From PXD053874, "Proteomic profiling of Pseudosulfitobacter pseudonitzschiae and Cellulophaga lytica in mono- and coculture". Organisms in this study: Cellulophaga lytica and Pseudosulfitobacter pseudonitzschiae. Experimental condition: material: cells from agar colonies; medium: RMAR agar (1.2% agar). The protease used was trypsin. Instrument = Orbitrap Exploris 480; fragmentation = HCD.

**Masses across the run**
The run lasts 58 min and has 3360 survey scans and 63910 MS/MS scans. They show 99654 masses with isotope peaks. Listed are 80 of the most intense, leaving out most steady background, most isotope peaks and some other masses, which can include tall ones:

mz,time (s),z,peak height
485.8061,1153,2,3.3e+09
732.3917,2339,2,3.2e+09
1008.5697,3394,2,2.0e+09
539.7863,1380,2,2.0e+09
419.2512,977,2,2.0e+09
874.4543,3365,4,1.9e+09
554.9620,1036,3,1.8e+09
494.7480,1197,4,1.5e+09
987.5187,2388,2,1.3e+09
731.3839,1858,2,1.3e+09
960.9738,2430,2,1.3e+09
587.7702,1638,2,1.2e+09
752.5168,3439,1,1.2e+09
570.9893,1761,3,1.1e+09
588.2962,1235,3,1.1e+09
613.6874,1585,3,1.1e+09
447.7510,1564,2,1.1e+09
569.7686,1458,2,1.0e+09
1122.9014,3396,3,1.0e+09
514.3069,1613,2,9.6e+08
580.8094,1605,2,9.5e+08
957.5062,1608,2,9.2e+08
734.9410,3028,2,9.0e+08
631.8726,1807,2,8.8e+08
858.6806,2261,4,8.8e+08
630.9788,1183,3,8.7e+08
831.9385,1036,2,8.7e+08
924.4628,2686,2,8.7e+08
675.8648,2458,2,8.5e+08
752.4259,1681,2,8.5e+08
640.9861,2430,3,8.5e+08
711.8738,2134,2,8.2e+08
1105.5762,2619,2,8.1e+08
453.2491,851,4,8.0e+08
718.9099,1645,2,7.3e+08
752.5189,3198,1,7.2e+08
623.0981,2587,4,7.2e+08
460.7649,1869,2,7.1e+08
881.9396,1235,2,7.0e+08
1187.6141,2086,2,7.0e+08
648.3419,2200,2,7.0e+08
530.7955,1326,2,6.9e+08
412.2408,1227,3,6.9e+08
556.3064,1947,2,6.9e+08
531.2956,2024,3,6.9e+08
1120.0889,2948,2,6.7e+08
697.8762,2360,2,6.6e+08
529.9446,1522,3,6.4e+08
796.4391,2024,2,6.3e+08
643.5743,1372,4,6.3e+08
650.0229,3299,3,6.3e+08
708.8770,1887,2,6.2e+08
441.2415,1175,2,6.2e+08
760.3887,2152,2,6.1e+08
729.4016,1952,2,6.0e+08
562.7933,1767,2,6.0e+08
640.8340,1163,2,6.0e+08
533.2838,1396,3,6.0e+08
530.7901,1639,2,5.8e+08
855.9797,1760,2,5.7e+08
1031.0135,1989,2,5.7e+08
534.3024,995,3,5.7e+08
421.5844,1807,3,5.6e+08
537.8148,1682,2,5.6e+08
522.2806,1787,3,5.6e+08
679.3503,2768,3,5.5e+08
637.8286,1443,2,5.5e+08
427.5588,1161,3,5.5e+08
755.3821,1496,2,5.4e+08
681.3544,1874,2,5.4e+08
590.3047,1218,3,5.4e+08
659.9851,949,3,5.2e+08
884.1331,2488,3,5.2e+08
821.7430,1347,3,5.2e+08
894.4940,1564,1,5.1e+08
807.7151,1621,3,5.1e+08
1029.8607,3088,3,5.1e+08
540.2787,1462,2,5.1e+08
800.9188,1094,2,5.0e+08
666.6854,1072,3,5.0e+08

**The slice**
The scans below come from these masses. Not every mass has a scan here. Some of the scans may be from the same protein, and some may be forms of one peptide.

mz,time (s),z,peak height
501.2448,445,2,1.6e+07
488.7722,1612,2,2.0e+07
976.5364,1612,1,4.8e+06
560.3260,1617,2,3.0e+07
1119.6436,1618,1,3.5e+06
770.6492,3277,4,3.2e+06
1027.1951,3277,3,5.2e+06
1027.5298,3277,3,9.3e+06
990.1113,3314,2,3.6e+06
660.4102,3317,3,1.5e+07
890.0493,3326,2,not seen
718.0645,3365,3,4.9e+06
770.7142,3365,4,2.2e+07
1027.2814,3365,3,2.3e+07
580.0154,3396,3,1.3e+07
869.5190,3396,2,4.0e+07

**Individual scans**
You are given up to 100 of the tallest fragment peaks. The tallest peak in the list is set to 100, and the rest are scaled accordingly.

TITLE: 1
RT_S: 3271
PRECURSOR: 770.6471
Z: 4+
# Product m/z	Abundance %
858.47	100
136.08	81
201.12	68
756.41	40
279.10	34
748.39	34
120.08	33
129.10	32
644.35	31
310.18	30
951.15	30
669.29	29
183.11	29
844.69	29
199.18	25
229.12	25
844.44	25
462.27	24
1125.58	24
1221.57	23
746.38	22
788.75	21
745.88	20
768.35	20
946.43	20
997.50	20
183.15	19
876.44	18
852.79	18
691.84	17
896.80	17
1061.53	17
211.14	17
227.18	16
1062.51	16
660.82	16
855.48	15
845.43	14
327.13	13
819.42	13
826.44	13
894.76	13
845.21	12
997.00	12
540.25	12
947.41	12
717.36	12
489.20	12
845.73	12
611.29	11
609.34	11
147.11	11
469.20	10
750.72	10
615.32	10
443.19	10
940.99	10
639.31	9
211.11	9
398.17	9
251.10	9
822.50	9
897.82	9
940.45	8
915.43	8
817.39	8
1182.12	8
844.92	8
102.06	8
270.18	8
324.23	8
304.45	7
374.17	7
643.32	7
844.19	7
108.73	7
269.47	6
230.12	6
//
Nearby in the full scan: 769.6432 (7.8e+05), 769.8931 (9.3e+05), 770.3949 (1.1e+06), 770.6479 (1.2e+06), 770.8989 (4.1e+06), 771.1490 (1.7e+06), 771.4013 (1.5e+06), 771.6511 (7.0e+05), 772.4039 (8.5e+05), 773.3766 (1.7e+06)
Potential peptides:
* EVYDPILKELQNFGIVFKEYNTEYK | high
Annotation: 102.06 (a1); 120.08 (imm F); 129.10 (y1-H2O); 136.08 (imm Y); 147.11 (y1); 183.15 (PI-CO internal); 199.18 (IL-CO internal); 201.12 (a2); 211.11 (b2-H2O); 211.14 (PI internal); 227.18 (IL internal); 229.12 (b2); 251.10 (YD-CO internal); 270.18 (GIV internal); 279.10 (YD internal); 310.18 (y2); 324.23 (PIL internal); 374.17 (b3-H2O); 489.20 (b4-H2O); 611.29 (y9++); 660.82 (y10++); 717.36 (y11++); 745.88 (y12++); 746.38 (y12++ iso1); 750.72 (y18+++); 817.39 (y6); 819.42 (y13++); 858.47 (y21+++); 876.44 (y14++); 896.80 (y22+++); 940.45 (y15++); 946.43 (y7); 951.15 (y23+++); 997.00 (y16++); 997.50 (y16++ iso1); 1061.53 (y17++); 1125.58 (y18++); 1182.12 (y19++); 1221.57 (y9)

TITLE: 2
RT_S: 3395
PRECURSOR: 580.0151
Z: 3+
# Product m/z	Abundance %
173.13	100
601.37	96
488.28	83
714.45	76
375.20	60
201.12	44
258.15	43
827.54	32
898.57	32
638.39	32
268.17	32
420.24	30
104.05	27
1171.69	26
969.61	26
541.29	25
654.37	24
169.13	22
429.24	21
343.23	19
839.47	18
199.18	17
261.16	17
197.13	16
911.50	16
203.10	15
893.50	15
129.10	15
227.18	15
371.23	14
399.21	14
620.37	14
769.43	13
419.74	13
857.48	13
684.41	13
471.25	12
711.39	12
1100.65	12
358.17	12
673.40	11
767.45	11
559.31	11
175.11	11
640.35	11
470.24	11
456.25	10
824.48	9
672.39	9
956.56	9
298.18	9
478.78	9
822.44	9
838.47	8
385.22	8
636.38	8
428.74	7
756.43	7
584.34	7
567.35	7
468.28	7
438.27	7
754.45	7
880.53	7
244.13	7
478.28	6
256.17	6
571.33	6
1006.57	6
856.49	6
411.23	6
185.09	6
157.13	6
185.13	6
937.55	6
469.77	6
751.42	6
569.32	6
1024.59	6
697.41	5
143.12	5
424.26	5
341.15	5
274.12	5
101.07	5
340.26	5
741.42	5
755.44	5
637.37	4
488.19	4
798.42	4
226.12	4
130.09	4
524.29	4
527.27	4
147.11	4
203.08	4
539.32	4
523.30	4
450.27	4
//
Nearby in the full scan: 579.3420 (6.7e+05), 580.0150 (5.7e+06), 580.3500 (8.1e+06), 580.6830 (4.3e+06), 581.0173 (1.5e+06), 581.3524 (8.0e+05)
Potential peptides:
* TVGLPVAMAALLILNNK | high
Annotation: 104.05 (imm M); 129.10 (y1-H2O); 130.09 (y1-NH3); 147.11 (y1); 157.13 (AL-CO internal); 169.13 (PV-CO internal); 173.13 (a2); 185.13 (AL internal); 197.13 (PV internal); 199.18 (LL-CO internal); 201.12 (b2); 203.08 (AM internal); 227.18 (LL internal); 244.13 (y2-NH3); 256.17 (AAL internal); 258.15 (b3); 261.16 (y2); 268.17 (GLP internal); 274.12 (AMA internal); 340.26 (LLI internal); 343.23 (a4); 358.17 (y3-NH3); 371.23 (b4); 375.20 (y3); 399.21 (PVAM internal); 450.27 (b5-H2O); 468.28 (b5); 470.24 (PVAMA internal); 471.25 (y4-NH3); 488.28 (y4); 567.35 (b6); 584.34 (y5-NH3); 601.37 (y5); 620.37 (b7-H2O); 638.39 (b7); 684.41 (y13++); 714.45 (y6); 751.42 (b8-H2O); 769.43 (b8); 827.54 (y7); 893.50 (b10-H2O); 898.57 (y8); 911.50 (b10); 969.61 (y9); 1006.57 (b11-H2O); 1024.59 (b11); 1100.65 (y10); 1171.69 (y11)

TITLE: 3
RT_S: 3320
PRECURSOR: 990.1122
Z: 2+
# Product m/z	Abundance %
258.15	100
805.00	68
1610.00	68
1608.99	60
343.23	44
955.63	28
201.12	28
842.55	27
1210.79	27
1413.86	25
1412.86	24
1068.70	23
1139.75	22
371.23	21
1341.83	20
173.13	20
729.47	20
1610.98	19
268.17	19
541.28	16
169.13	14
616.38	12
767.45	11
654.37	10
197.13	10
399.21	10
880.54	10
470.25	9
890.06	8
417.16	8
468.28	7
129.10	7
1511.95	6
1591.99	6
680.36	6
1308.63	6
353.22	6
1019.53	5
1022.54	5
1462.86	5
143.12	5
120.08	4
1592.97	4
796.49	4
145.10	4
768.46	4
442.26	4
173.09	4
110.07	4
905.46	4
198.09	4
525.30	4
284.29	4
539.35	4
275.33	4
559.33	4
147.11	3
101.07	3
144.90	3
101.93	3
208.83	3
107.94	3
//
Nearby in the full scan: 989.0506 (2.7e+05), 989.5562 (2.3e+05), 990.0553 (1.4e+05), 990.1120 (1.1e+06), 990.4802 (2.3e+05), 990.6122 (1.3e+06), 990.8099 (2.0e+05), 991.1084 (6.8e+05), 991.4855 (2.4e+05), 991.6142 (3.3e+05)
Compared with scan 2, this peptide measures about 241.19 Da heavier. Recurring here: scan 2's b2, b3, b4, b5 and y1. Moved by the same mass: that scan's y3 to 616.38 (y5 here), y4 to 729.47 (y6 here), y5 to 842.55 (y7 here), y6 to 955.63 (y8 here), y7 to 1068.70 (y9 here).
Potential peptides:
* TVGLPVAMAALLILNNKIK | high
Annotation: 129.10 (y1-H2O); 147.11 (y1); 169.13 (PV-CO internal); 173.13 (a2); 197.13 (PV internal); 201.12 (b2); 258.15 (b3); 268.17 (GLP internal); 343.23 (a4); 353.22 (b4-H2O); 371.23 (b4); 399.21 (PVAM internal); 468.28 (b5); 541.28 (PVAMAA internal); 616.38 (y5); 729.47 (y6); 796.49 (y15-NH3++); 805.00 (y15++); 842.55 (y7); 890.06 (y17++); 955.63 (y8); 1068.70 (y9); 1139.75 (y10); 1210.79 (y11); 1341.83 (y12); 1412.86 (y13); 1413.86 (y13 iso1); 1511.95 (y14); 1608.99 (y15); 1610.00 (y15 iso1)

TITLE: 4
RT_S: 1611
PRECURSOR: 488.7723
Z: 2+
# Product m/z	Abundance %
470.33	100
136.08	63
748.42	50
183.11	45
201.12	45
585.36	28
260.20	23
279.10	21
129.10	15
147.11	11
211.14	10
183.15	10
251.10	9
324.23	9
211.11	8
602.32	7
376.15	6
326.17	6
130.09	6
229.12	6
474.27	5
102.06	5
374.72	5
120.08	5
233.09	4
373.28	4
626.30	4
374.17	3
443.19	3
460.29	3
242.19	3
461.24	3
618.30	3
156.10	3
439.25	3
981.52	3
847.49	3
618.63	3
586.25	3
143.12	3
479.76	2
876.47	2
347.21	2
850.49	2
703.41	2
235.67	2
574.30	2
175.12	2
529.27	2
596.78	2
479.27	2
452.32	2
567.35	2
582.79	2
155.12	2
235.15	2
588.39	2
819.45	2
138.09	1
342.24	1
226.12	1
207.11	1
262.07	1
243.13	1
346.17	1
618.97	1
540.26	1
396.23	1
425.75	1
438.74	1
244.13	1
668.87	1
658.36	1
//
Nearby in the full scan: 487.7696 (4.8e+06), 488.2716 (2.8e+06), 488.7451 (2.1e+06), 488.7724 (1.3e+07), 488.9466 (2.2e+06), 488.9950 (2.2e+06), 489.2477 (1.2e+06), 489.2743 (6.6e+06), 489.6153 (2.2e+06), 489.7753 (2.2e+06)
Potential peptides:
* EVYDPILK | high
Annotation: 102.06 (a1); 129.10 (y1-H2O); 130.09 (y1-NH3); 136.08 (imm Y); 147.11 (y1); 201.12 (a2); 211.11 (b2-H2O); 211.14 (PI internal); 229.12 (b2); 235.67 (y4++); 242.19 (y2-H2O); 251.10 (YD-CO internal); 260.20 (y2); 279.10 (YD internal); 324.23 (PIL internal); 326.17 (DPI internal); 373.28 (y3); 374.17 (b3-H2O); 374.72 (y6++); 376.15 (YDP internal); 439.25 (DPIL internal); 452.32 (y4-H2O); 470.33 (y4); 479.76 (prec-H2O++); 567.35 (y5-H2O); 585.36 (y5); 586.25 (b5-H2O); 748.42 (y6); 847.49 (y7)

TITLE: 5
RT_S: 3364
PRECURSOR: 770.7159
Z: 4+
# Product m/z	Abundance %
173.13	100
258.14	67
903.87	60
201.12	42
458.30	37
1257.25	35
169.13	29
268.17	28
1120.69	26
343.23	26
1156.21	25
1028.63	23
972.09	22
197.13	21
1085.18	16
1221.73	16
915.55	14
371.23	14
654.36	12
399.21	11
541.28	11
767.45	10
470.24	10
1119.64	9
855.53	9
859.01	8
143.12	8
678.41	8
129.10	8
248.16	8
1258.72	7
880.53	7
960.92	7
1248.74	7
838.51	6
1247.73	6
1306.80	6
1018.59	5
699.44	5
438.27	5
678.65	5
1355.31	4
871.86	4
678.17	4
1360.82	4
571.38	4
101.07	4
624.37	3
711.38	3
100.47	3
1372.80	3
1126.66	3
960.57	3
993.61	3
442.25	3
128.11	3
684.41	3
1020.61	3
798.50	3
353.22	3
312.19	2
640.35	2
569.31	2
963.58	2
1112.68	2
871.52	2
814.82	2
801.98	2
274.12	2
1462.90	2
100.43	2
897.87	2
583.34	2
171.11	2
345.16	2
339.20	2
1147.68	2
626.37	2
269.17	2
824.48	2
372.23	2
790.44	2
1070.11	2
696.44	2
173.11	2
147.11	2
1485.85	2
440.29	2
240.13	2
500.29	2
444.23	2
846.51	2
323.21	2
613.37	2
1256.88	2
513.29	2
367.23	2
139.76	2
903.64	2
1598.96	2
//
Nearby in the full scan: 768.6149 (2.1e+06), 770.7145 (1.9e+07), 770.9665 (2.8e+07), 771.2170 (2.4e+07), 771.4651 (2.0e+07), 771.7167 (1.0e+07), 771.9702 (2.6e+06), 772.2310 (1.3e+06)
Against scan 3, the neutral mass is about 1100.62 Da heavier. Shared peaks include scan 3's b2, b3, b4 and y1. Shifted by that mass, divided by the ion's charge: scan 3's y15++ to 1355.31 (y25++ here).
Potential peptides:
* TVGLPVAMAALLILNNKIKTYGVQIPITK | high
Annotation: 101.07 (imm Q); 129.10 (y1-H2O); 143.12 (GL-CO internal); 147.11 (y1); 169.13 (PV-CO internal); 171.11 (GL internal); 173.13 (a2); 197.13 (PV internal); 201.12 (b2); 240.13 (b3-H2O); 248.16 (y2); 258.14 (b3); 268.17 (GLP internal); 274.12 (AMA internal); 312.19 (PIT internal); 339.20 (QIP internal); 343.23 (y3-H2O); 345.16 (AMAA internal); 353.22 (b4-H2O); 367.23 (VGLP internal); 371.23 (b4); 399.21 (PVAM internal); 438.27 (VQIP internal); 440.29 (y4-H2O); 458.30 (y4); 470.24 (PVAMA internal); 541.28 (PVAMAA internal); 571.38 (y5); 624.37 (y11++); 699.44 (y6); 798.50 (y7); 801.98 (y14++); 814.82 (y22+++); 838.51 (y23+++); 855.53 (y8); 859.01 (y15++); 871.52 (y24+++); 903.87 (y25+++); 915.55 (y16++); 960.57 (y27+++); 963.58 (y17-NH3++); 972.09 (y17++); 993.61 (y28+++); 1018.59 (y9); 1028.63 (y18++); 1085.18 (y19++); 1119.64 (y10); 1120.69 (y20++); 1156.21 (y21++); 1221.73 (y22++); 1247.73 (y11); 1248.74 (y23-NH3++); 1257.25 (y23++); 1306.80 (y24++); 1355.31 (y25++); 1360.82 (y12)

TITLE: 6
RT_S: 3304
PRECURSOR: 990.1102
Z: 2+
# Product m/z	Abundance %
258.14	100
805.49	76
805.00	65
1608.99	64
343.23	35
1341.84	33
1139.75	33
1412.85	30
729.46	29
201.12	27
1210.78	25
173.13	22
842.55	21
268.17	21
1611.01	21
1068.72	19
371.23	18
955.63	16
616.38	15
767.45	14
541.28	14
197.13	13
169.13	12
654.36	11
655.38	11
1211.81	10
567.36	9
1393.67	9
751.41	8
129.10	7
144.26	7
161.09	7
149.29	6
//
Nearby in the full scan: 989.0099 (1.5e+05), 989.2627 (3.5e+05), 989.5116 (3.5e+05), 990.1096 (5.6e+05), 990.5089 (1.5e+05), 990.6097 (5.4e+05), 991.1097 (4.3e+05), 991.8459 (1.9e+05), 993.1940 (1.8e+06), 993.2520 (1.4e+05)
Same precursor as scan 3 and at about the same time. Shared peaks include that scan's y8, y9, y10, y11, y12, y13, y15 and y15++.
Potential peptides:
* TVGLPVAMAALLILNNKIK | high
Annotation: 129.10 (y1-H2O); 169.13 (PV-CO internal); 173.13 (a2); 197.13 (PV internal); 201.12 (b2); 258.14 (b3); 268.17 (GLP internal); 343.23 (a4); 371.23 (b4); 541.28 (PVAMAA internal); 567.36 (b6); 616.38 (y5); 729.46 (y6); 751.41 (b8-H2O); 805.00 (y15++); 842.55 (y7); 955.63 (y8); 1068.72 (y9); 1139.75 (y10); 1210.78 (y11); 1341.84 (y12); 1412.85 (y13); 1608.99 (y15)

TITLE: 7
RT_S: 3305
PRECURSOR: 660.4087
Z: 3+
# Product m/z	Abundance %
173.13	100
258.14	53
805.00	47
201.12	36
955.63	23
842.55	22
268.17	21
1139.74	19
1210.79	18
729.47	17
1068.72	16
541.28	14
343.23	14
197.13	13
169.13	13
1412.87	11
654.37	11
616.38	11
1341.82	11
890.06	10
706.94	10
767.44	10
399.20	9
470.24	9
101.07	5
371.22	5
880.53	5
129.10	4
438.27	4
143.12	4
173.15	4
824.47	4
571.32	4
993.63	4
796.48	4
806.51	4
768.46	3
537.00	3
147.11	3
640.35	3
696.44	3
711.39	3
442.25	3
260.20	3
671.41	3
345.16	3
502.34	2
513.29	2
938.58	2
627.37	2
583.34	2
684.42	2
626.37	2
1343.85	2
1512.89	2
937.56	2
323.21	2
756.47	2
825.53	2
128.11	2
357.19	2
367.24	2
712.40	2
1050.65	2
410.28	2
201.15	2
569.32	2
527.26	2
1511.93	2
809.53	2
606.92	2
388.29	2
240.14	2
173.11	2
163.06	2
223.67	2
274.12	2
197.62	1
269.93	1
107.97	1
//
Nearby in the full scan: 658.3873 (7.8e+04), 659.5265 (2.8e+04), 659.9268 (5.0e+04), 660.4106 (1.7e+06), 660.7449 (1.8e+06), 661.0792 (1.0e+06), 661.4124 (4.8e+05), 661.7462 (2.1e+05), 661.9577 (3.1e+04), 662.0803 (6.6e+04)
The same neutral mass as scan 6, at another charge and at about the same time. Shared peaks include that scan's y7, y8, y9, y10, y11, y12, y13 and y15++.
Potential peptides:
* TVGLPVAMAALLILNNKIK | high
Annotation: 129.10 (y1-H2O); 147.11 (y1); 169.13 (PV-CO internal); 173.13 (a2); 197.13 (PV internal); 201.12 (b2); 240.14 (b3-H2O); 258.14 (b3); 260.20 (y2); 268.17 (GLP internal); 274.12 (AMA internal); 345.16 (AMAA internal); 357.19 (NNK internal); 388.29 (y3); 399.20 (PVAM internal); 470.24 (PVAMA internal); 502.34 (y4); 541.28 (PVAMAA internal); 616.38 (y5); 671.41 (y12++); 706.94 (y13++); 729.47 (y6); 756.47 (y14++); 796.48 (y15-NH3++); 805.00 (y15++); 825.53 (y7-NH3); 842.55 (y7); 890.06 (y17++); 955.63 (y8); 1068.72 (y9); 1139.74 (y10); 1210.79 (y11); 1341.82 (y12); 1412.87 (y13); 1511.93 (y14)

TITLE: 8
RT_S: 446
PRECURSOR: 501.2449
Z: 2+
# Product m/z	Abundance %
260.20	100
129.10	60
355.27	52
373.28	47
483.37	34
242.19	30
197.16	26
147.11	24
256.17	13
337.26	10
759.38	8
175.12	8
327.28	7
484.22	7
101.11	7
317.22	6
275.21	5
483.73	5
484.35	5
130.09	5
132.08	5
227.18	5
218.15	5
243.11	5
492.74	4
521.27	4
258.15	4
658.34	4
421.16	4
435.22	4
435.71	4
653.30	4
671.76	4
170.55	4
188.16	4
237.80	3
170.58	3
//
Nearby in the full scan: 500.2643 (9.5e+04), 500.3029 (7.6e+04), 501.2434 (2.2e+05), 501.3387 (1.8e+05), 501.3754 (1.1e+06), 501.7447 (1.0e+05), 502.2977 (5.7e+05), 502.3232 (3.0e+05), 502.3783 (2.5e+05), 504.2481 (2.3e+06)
Potential peptides:
* NQTHTAMAK | fairly high
Annotation: 101.11 (imm K); 129.10 (y1-H2O); 130.09 (y1-NH3); 147.11 (y1); 218.15 (y2); 243.11 (b2); 435.22 (y8-H2O++); 435.71 (y8-NH3++); 492.74 (prec-NH3++); 521.27 (y5); 653.30 (b6); 658.34 (y6); 759.38 (y7)

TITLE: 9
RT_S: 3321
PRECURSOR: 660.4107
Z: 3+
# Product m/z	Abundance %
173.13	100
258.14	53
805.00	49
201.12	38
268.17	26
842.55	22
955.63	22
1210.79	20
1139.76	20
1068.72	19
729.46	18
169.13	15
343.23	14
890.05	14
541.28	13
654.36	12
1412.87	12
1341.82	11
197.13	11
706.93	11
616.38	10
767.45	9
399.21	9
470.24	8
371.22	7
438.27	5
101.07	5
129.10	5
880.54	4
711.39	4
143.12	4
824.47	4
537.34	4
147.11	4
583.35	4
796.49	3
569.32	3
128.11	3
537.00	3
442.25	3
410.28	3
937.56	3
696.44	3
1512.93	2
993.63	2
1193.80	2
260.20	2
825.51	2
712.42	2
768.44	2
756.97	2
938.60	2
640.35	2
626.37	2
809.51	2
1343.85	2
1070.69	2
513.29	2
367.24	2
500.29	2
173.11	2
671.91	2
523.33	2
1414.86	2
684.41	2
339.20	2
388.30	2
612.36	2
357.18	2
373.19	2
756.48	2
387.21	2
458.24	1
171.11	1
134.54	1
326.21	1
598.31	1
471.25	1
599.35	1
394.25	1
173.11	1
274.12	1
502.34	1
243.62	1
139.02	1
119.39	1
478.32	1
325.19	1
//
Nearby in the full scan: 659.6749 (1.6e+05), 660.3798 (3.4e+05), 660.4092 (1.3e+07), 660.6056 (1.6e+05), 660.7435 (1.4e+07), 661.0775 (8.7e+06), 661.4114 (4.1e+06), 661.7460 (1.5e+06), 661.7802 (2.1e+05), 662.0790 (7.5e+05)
Same neutral mass as scan 3, at another charge and at about the same time. The peaks in common include scan 3's y8, y9, y10, y11, y12, y13, y15++ and y17++.
Potential peptides:
* TVGLPVAMAALLILNNKIK | high
Annotation: 129.10 (y1-H2O); 143.12 (GL-CO internal); 147.11 (y1); 169.13 (PV-CO internal); 171.11 (GL internal); 173.13 (a2); 197.13 (PV internal); 201.12 (b2); 258.14 (b3); 260.20 (y2); 268.17 (GLP internal); 274.12 (AMA internal); 343.23 (a4); 367.24 (VGLP internal); 371.22 (b4); 373.19 (VAMA internal); 387.21 (MAAL internal); 388.30 (y3); 399.21 (PVAM internal); 470.24 (PVAMA internal); 478.32 (y8++); 502.34 (y4); 541.28 (PVAMAA internal); 599.35 (y5-NH3); 616.38 (y5); 706.93 (y13++); 729.46 (y6); 756.48 (y14++); 756.97 (y14++ iso1); 796.49 (y15-NH3++); 805.00 (y15++); 842.55 (y7); 890.05 (y17++); 938.60 (y8-NH3); 955.63 (y8); 1068.72 (y9); 1139.76 (y10); 1210.79 (y11); 1341.82 (y12); 1412.87 (y13)

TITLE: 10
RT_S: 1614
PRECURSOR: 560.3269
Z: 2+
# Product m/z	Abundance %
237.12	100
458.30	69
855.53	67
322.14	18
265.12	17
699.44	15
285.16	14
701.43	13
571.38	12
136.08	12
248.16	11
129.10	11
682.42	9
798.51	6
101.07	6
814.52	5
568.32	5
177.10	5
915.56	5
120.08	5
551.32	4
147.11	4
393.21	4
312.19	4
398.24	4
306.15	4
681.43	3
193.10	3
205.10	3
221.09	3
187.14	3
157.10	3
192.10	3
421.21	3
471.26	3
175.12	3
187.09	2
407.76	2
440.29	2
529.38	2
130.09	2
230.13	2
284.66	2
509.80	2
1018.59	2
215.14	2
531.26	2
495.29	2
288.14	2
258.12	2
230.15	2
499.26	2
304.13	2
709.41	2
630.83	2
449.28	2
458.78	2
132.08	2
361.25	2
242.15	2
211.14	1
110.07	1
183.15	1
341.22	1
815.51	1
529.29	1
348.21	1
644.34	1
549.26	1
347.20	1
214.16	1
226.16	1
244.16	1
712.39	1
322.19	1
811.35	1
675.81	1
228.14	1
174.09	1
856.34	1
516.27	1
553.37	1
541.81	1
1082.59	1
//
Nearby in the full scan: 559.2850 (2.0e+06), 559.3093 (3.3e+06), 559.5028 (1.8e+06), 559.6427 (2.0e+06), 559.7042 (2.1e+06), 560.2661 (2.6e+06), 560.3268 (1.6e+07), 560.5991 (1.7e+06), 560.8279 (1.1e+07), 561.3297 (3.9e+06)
Against scan 5, this peptide measures about 1960.20 Da lighter. The peaks in common include that scan's y1, y2, y4, y5, y6, y7, y8 and y9.
Potential peptides:
* TYGVQIPITK | high
Annotation: 101.07 (imm Q); 129.10 (y1-H2O); 130.09 (y1-NH3); 136.08 (imm Y); 147.11 (y1); 157.10 (GV internal); 183.15 (IP-CO internal); 187.14 (IT-CO internal); 193.10 (YG-CO internal); 211.14 (IP internal); 214.16 (QI-CO internal); 215.14 (IT internal); 221.09 (YG internal); 228.14 (VQ internal); 230.15 (y2-H2O); 237.12 (a2); 242.15 (QI internal); 248.16 (y2); 265.12 (b2); 285.16 (GVQ internal); 304.13 (b3-H2O); 312.19 (PIT internal); 322.14 (b3); 341.22 (y6-H2O++); 361.25 (y3); 393.21 (a4); 398.24 (GVQI internal); 421.21 (b4); 440.29 (y4-H2O); 458.30 (y4); 509.80 (y9++); 531.26 (b5-H2O); 549.26 (b5); 551.32 (prec-H2O++); 553.37 (y5-H2O); 571.38 (y5); 644.34 (b6-H2O); 681.43 (y6-H2O); 682.42 (y6-NH3); 699.44 (y6); 798.51 (y7); 855.53 (y8); 1018.59 (y9)

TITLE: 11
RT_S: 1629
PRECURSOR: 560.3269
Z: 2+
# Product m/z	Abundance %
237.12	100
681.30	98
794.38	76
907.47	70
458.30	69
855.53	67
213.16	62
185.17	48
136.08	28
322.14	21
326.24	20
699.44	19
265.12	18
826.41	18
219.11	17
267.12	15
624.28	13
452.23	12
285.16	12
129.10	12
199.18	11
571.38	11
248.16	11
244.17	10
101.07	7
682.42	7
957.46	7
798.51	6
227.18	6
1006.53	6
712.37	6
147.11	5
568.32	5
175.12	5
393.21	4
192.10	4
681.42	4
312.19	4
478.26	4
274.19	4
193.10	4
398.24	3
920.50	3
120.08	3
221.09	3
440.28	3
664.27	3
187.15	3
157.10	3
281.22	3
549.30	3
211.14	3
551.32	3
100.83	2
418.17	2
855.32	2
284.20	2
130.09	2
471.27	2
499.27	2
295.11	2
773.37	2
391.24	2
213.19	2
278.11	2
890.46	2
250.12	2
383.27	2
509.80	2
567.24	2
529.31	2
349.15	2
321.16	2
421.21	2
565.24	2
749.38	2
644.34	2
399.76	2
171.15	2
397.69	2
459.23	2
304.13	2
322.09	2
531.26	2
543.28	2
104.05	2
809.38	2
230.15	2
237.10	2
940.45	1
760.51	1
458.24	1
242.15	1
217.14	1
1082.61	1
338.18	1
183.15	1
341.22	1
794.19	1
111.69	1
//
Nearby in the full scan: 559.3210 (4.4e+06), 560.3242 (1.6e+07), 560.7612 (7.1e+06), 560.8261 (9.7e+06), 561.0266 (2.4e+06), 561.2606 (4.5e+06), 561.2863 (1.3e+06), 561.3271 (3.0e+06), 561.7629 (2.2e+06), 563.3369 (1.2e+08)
The same precursor as scan 10 and at about the same time. Shared peaks include that scan's y1, y2, y4, y5, y6, y7, y8 and y9++.
Potential peptides:
* TYGVQIPITK | high
Annotation: 101.07 (imm Q); 129.10 (y1-H2O); 130.09 (y1-NH3); 136.08 (imm Y); 147.11 (y1); 230.15 (y2-H2O); 237.12 (a2); 248.16 (y2); 265.12 (b2); 285.16 (GVQ internal); 304.13 (b3-H2O); 312.19 (PIT internal); 322.14 (b3); 341.22 (y6-H2O++); 393.21 (a4); 398.24 (GVQI internal); 399.76 (y7++); 421.21 (b4); 440.28 (y4-H2O); 458.30 (y4); 509.80 (y9++); 531.26 (b5-H2O); 551.32 (prec-H2O++); 571.38 (y5); 644.34 (b6-H2O); 682.42 (y6-NH3); 699.44 (y6); 798.51 (y7); 855.53 (y8)
Apparently also in the isolation window: IVILGGDNYR/2 at m/z 560.31, with 175.12 (y1); 213.16 (b2); 326.24 (b3); 338.18 (y2); 452.23 (y3); 624.28 (y5); 681.30 (y6); 794.38 (y7); 907.47 (y8); 1006.53 (y9)

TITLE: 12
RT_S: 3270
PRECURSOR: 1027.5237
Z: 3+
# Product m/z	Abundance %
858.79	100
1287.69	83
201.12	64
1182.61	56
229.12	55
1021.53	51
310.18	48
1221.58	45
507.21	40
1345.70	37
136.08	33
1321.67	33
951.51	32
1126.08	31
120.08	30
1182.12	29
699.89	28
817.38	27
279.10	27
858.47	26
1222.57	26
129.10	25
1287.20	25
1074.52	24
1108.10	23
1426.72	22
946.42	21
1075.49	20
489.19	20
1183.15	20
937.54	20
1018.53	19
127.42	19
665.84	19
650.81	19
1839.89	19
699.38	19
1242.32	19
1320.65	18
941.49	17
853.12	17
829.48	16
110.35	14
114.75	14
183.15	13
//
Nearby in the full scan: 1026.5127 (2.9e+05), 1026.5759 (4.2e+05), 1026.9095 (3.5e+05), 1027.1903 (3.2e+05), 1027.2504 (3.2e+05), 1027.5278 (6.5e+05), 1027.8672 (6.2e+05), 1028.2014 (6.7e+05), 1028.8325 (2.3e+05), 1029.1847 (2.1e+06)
Compared with scan 1, the neutral mass is about 0.99 Da heavier. The peaks in common include that scan's b2, y2, y6, y7 and y9. Shifted by that mass, divided by the ion's charge: that scan's y18++ to 1126.08, y19++ to 1182.61.
Potential peptides:
* EVYDPILKELQN[+0.9840]FGIVFKEYNTEYK | medium
* EVYDPILKELQ[+0.9840]NFGIVFKEYNTEYK | very low
Localization is not certain.
Annotation (top candidate): 120.08 (imm F); 129.10 (y1-H2O); 136.08 (imm Y); 201.12 (a2); 229.12 (b2); 279.10 (YD internal); 310.18 (y2); 489.19 (b4-H2O); 507.21 (b4); 817.38 (y6); 941.49 (b8-NH3); 946.42 (y7); 1021.53 (prec-H2O+++); 1074.52 (y8); 1126.08 (y18++); 1182.61 (y19++); 1221.58 (y9); 1287.69 (y21++); 1320.65 (y10); 1321.67 (b22++); 1426.72 (y23++)

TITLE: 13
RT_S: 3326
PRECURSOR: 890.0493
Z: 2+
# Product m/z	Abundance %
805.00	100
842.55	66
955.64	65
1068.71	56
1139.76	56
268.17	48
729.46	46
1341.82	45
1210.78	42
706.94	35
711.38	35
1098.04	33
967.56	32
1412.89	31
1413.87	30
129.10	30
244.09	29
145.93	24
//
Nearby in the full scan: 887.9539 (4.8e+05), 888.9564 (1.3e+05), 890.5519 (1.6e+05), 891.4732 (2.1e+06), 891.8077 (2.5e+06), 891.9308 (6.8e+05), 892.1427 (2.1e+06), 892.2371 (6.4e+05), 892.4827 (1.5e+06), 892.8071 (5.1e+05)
Against scan 7, this peptide measures about 200.12 Da lighter. Shared peaks include that scan's y8, y9, y10, y11, y12, y13, y13++ and y15++.
Potential peptides:
* GLPVAMAALLILNNKIK | high
Annotation: 129.10 (y1-H2O); 268.17 (b3); 706.94 (y13++); 711.38 (b8); 729.46 (y6); 805.00 (y15++); 842.55 (y7); 955.64 (y8); 1068.71 (y9); 1139.76 (y10); 1210.78 (y11); 1341.82 (y12); 1412.89 (y13)

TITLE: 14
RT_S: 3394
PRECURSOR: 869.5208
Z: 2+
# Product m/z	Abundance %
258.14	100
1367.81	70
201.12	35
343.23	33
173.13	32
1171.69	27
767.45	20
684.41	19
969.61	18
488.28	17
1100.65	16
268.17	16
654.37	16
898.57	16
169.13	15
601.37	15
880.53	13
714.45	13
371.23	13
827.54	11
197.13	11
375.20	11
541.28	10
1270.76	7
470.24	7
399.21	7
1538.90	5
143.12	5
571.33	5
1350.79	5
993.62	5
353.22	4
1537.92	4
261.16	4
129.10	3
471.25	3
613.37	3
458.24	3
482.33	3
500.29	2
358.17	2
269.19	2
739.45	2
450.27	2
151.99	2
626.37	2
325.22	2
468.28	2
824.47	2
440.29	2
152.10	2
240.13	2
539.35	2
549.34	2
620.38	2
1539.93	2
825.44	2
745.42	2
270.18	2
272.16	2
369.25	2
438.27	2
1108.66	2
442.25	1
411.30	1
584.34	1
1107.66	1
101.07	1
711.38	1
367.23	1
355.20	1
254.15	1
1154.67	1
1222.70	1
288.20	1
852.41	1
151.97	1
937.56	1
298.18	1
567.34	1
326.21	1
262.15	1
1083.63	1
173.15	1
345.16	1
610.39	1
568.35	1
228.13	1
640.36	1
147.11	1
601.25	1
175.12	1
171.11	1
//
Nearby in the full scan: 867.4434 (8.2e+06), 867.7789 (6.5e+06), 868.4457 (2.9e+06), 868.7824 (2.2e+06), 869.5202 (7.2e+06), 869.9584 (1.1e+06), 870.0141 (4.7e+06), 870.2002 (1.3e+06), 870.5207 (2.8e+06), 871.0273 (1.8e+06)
Same neutral mass as scan 2, in a different charge state and at about the same time. Recurring here: scan 2's y5, y6, y7, y8, y9, y10, y11 and y13++.
Potential peptides:
* TVGLPVAMAALLILNNK | high
Annotation: 129.10 (y1-H2O); 143.12 (GL-CO internal); 147.11 (y1); 169.13 (PV-CO internal); 171.11 (GL internal); 173.13 (a2); 197.13 (PV internal); 201.12 (b2); 228.13 (LN internal); 240.13 (b3-H2O); 258.14 (b3); 261.16 (y2); 268.17 (GLP internal); 270.18 (VGL internal); 343.23 (a4); 345.16 (AMAA internal); 353.22 (b4-H2O); 358.17 (y3-NH3); 367.23 (VGLP internal); 369.25 (AALL internal); 371.23 (b4); 375.20 (y3); 399.21 (PVAM internal); 411.30 (ALLI internal); 440.29 (a5); 450.27 (b5-H2O); 468.28 (b5); 470.24 (PVAMA internal); 471.25 (y4-NH3); 488.28 (y4); 541.28 (PVAMAA internal); 549.34 (b6-H2O); 584.34 (y5-NH3); 601.37 (y5); 620.38 (b7-H2O); 684.41 (y13++); 714.45 (y6); 827.54 (y7); 898.57 (y8); 969.61 (y9); 1083.63 (y10-NH3); 1100.65 (y10); 1154.67 (y11-NH3); 1171.69 (y11); 1270.76 (y12); 1350.79 (y13-NH3); 1367.81 (y13); 1537.92 (y15)

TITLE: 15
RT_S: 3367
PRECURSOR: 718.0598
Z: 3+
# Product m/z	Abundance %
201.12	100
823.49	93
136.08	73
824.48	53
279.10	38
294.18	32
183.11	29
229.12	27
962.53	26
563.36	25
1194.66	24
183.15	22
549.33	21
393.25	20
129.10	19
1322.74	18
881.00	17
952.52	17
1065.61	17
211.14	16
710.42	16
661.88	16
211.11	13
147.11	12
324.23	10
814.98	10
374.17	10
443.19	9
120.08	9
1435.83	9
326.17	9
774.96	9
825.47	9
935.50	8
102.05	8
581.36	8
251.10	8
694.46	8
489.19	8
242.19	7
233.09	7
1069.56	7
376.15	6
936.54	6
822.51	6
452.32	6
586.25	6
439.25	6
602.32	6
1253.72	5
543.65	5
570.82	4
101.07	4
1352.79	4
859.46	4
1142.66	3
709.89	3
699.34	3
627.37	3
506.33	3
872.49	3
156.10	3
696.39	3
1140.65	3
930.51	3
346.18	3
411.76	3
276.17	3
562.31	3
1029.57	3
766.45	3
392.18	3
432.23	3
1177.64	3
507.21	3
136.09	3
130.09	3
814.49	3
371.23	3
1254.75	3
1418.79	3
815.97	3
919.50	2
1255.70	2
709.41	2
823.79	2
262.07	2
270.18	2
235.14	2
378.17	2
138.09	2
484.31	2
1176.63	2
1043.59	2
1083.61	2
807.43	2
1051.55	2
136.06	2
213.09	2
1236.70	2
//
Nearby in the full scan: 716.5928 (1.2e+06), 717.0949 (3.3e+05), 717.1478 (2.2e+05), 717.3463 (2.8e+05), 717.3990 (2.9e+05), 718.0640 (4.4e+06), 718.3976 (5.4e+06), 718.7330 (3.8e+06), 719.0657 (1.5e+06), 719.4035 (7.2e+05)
Against scan 1, the neutral mass is about 927.40 Da lighter. Recurring here: that scan's b2 and y1. Moved by the same mass, divided by the ion's charge: that scan's y18++ to 661.88 (y11++ here).
Potential peptides:
* EVYDPILKELQNFGIVFK | high
Annotation: 101.07 (imm Q); 102.05 (a1); 120.08 (imm F); 129.10 (y1-H2O); 130.09 (y1-NH3); 136.08 (imm Y); 147.11 (y1); 183.15 (PI-CO internal); 201.12 (a2); 211.11 (b2-H2O); 211.14 (PI internal); 213.09 (DP internal); 229.12 (b2); 242.19 (LK internal); 251.10 (YD-CO internal); 270.18 (GIV internal); 276.17 (y2-H2O); 279.10 (YD internal); 294.18 (y2); 324.23 (PIL internal); 326.17 (DPI internal); 371.23 (LKE internal); 374.17 (b3-H2O); 376.15 (YDP internal); 378.17 (VYD internal); 392.18 (b3); 393.25 (y3); 432.23 (NFGI internal); 439.25 (DPIL internal); 452.32 (PILK internal); 484.31 (ILKE internal); 489.19 (b4-H2O); 506.33 (y4); 507.21 (b4); 563.36 (y5); 581.36 (PILKE internal); 586.25 (b5-H2O); 661.88 (y11++); 694.46 (PILKEL internal); 699.34 (b6-H2O); 709.41 (y12-H2O++); 710.42 (y6); 766.45 (y13-NH3++); 774.96 (y13++); 814.49 (y14-H2O++); 814.98 (y14-NH3++); 823.49 (y14++); 872.49 (y15-NH3++); 881.00 (y15++); 935.50 (y8-NH3); 952.52 (y8); 962.53 (y16++); 1065.61 (y9); 1069.56 (b9-H2O); 1176.63 (y10-H2O); 1177.64 (y10-NH3); 1194.66 (y10); 1322.74 (y11); 1435.83 (y12)

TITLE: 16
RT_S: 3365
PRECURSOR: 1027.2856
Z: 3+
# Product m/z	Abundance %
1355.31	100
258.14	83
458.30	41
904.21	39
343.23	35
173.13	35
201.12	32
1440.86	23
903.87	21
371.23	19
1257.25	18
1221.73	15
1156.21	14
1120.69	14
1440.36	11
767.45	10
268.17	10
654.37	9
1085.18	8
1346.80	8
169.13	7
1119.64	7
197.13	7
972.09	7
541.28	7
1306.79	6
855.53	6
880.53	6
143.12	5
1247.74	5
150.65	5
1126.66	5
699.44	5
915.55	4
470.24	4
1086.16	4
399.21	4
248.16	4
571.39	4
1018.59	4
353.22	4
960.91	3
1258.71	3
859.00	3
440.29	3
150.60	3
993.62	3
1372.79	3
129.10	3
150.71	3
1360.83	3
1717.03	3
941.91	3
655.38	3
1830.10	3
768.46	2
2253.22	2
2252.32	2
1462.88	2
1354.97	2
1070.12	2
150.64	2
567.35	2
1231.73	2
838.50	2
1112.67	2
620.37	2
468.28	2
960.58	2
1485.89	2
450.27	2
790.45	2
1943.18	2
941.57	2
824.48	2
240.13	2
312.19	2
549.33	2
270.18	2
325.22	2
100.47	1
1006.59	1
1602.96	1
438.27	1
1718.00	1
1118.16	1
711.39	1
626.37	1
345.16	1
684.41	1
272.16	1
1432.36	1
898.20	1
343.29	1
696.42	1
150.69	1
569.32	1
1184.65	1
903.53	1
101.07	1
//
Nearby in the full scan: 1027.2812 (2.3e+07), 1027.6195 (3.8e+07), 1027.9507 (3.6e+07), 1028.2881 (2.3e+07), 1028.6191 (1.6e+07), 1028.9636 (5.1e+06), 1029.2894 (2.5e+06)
The same neutral mass as scan 5, at another charge and at about the same time. Shared peaks include scan 5's y19++, y20++, y21++, y22++, y23++, y24++, y25++ and y27+++.
Potential peptides:
* TVGLPVAMAALLILNNKIKTYGVQIPITK | high
Annotation: 101.07 (imm Q); 129.10 (y1-H2O); 169.13 (PV-CO internal); 173.13 (a2); 197.13 (PV internal); 201.12 (b2); 240.13 (b3-H2O); 248.16 (y2); 258.14 (b3); 268.17 (GLP internal); 270.18 (VGL internal); 312.19 (PIT internal); 343.23 (y3-H2O); 345.16 (AMAA internal); 353.22 (b4-H2O); 371.23 (b4); 399.21 (PVAM internal); 438.27 (VQIP internal); 440.29 (y4-H2O); 450.27 (b5-H2O); 458.30 (y4); 468.28 (b5); 470.24 (PVAMA internal); 541.28 (PVAMAA internal); 567.35 (b6); 620.37 (b7-H2O); 699.44 (y6); 838.50 (y8-NH3); 855.53 (y8); 859.00 (y15++); 915.55 (y16++); 941.57 (y26+++); 960.58 (y27+++); 960.91 (y27+++ iso1); 972.09 (y17++); 1018.59 (y9); 1085.18 (y19++); 1119.64 (y10); 1120.69 (y20++); 1156.21 (y21++); 1221.73 (y22++); 1247.74 (y11); 1257.25 (y23++); 1306.79 (y24++); 1346.80 (y25-NH3++); 1355.31 (y25++); 1360.83 (y12); 1440.36 (y27++); 1440.86 (y27++ iso1); 1602.96 (y14); 1830.10 (y16); 1943.18 (y17)

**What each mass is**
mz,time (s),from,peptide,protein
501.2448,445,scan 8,NQTHTAMAK,"Saccharopine dehydrogenase (NADP(+), L-lysine-forming) (F0RDJ7)"
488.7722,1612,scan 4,EVYDPILK,"Saccharopine dehydrogenase (NADP(+), L-lysine-forming) (F0RDJ7)"
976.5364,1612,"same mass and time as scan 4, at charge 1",EVYDPILK,"Saccharopine dehydrogenase (NADP(+), L-lysine-forming) (F0RDJ7)"
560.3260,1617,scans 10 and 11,TYGVQIPITK,"Saccharopine dehydrogenase (NADP(+), L-lysine-forming) (F0RDJ7)"
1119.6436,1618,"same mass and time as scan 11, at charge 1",TYGVQIPITK,"Saccharopine dehydrogenase (NADP(+), L-lysine-forming) (F0RDJ7)"
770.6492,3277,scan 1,EVYDPILKELQNFGIVFKEYNTEYK,"Saccharopine dehydrogenase (NADP(+), L-lysine-forming) (F0RDJ7)"
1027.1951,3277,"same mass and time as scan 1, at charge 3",EVYDPILKELQNFGIVFKEYNTEYK,"Saccharopine dehydrogenase (NADP(+), L-lysine-forming) (F0RDJ7)"
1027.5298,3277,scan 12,EVYDPILKELQN[+0.9840]FGIVFKEYNTEYK (site uncertain),"Saccharopine dehydrogenase (NADP(+), L-lysine-forming) (F0RDJ7)"
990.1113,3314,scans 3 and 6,TVGLPVAMAALLILNNKIK,"Saccharopine dehydrogenase (NADP(+), L-lysine-forming) (F0RDJ7)"
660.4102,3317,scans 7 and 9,TVGLPVAMAALLILNNKIK,"Saccharopine dehydrogenase (NADP(+), L-lysine-forming) (F0RDJ7)"
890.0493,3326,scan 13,GLPVAMAALLILNNKIK,"Saccharopine dehydrogenase (NADP(+), L-lysine-forming) (F0RDJ7)"
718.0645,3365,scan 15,EVYDPILKELQNFGIVFK,"Saccharopine dehydrogenase (NADP(+), L-lysine-forming) (F0RDJ7)"
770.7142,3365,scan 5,TVGLPVAMAALLILNNKIKTYGVQIPITK,"Saccharopine dehydrogenase (NADP(+), L-lysine-forming) (F0RDJ7)"
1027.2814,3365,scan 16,TVGLPVAMAALLILNNKIKTYGVQIPITK,"Saccharopine dehydrogenase (NADP(+), L-lysine-forming) (F0RDJ7)"
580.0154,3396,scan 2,TVGLPVAMAALLILNNK,"Saccharopine dehydrogenase (NADP(+), L-lysine-forming) (F0RDJ7)"
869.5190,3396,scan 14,TVGLPVAMAALLILNNK,"Saccharopine dehydrogenase (NADP(+), L-lysine-forming) (F0RDJ7)"

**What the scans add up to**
- Scans 1, 2, 3, 4, 5, 6, 7, 8, 9, 10, 11, 12, 13, 14, 15 and 16: 9 peptides of Saccharopine dehydrogenase (NADP(+), L-lysine-forming) (Celly_0913, F0RDJ7). These scans cover residues 386-448 of its 457 residues.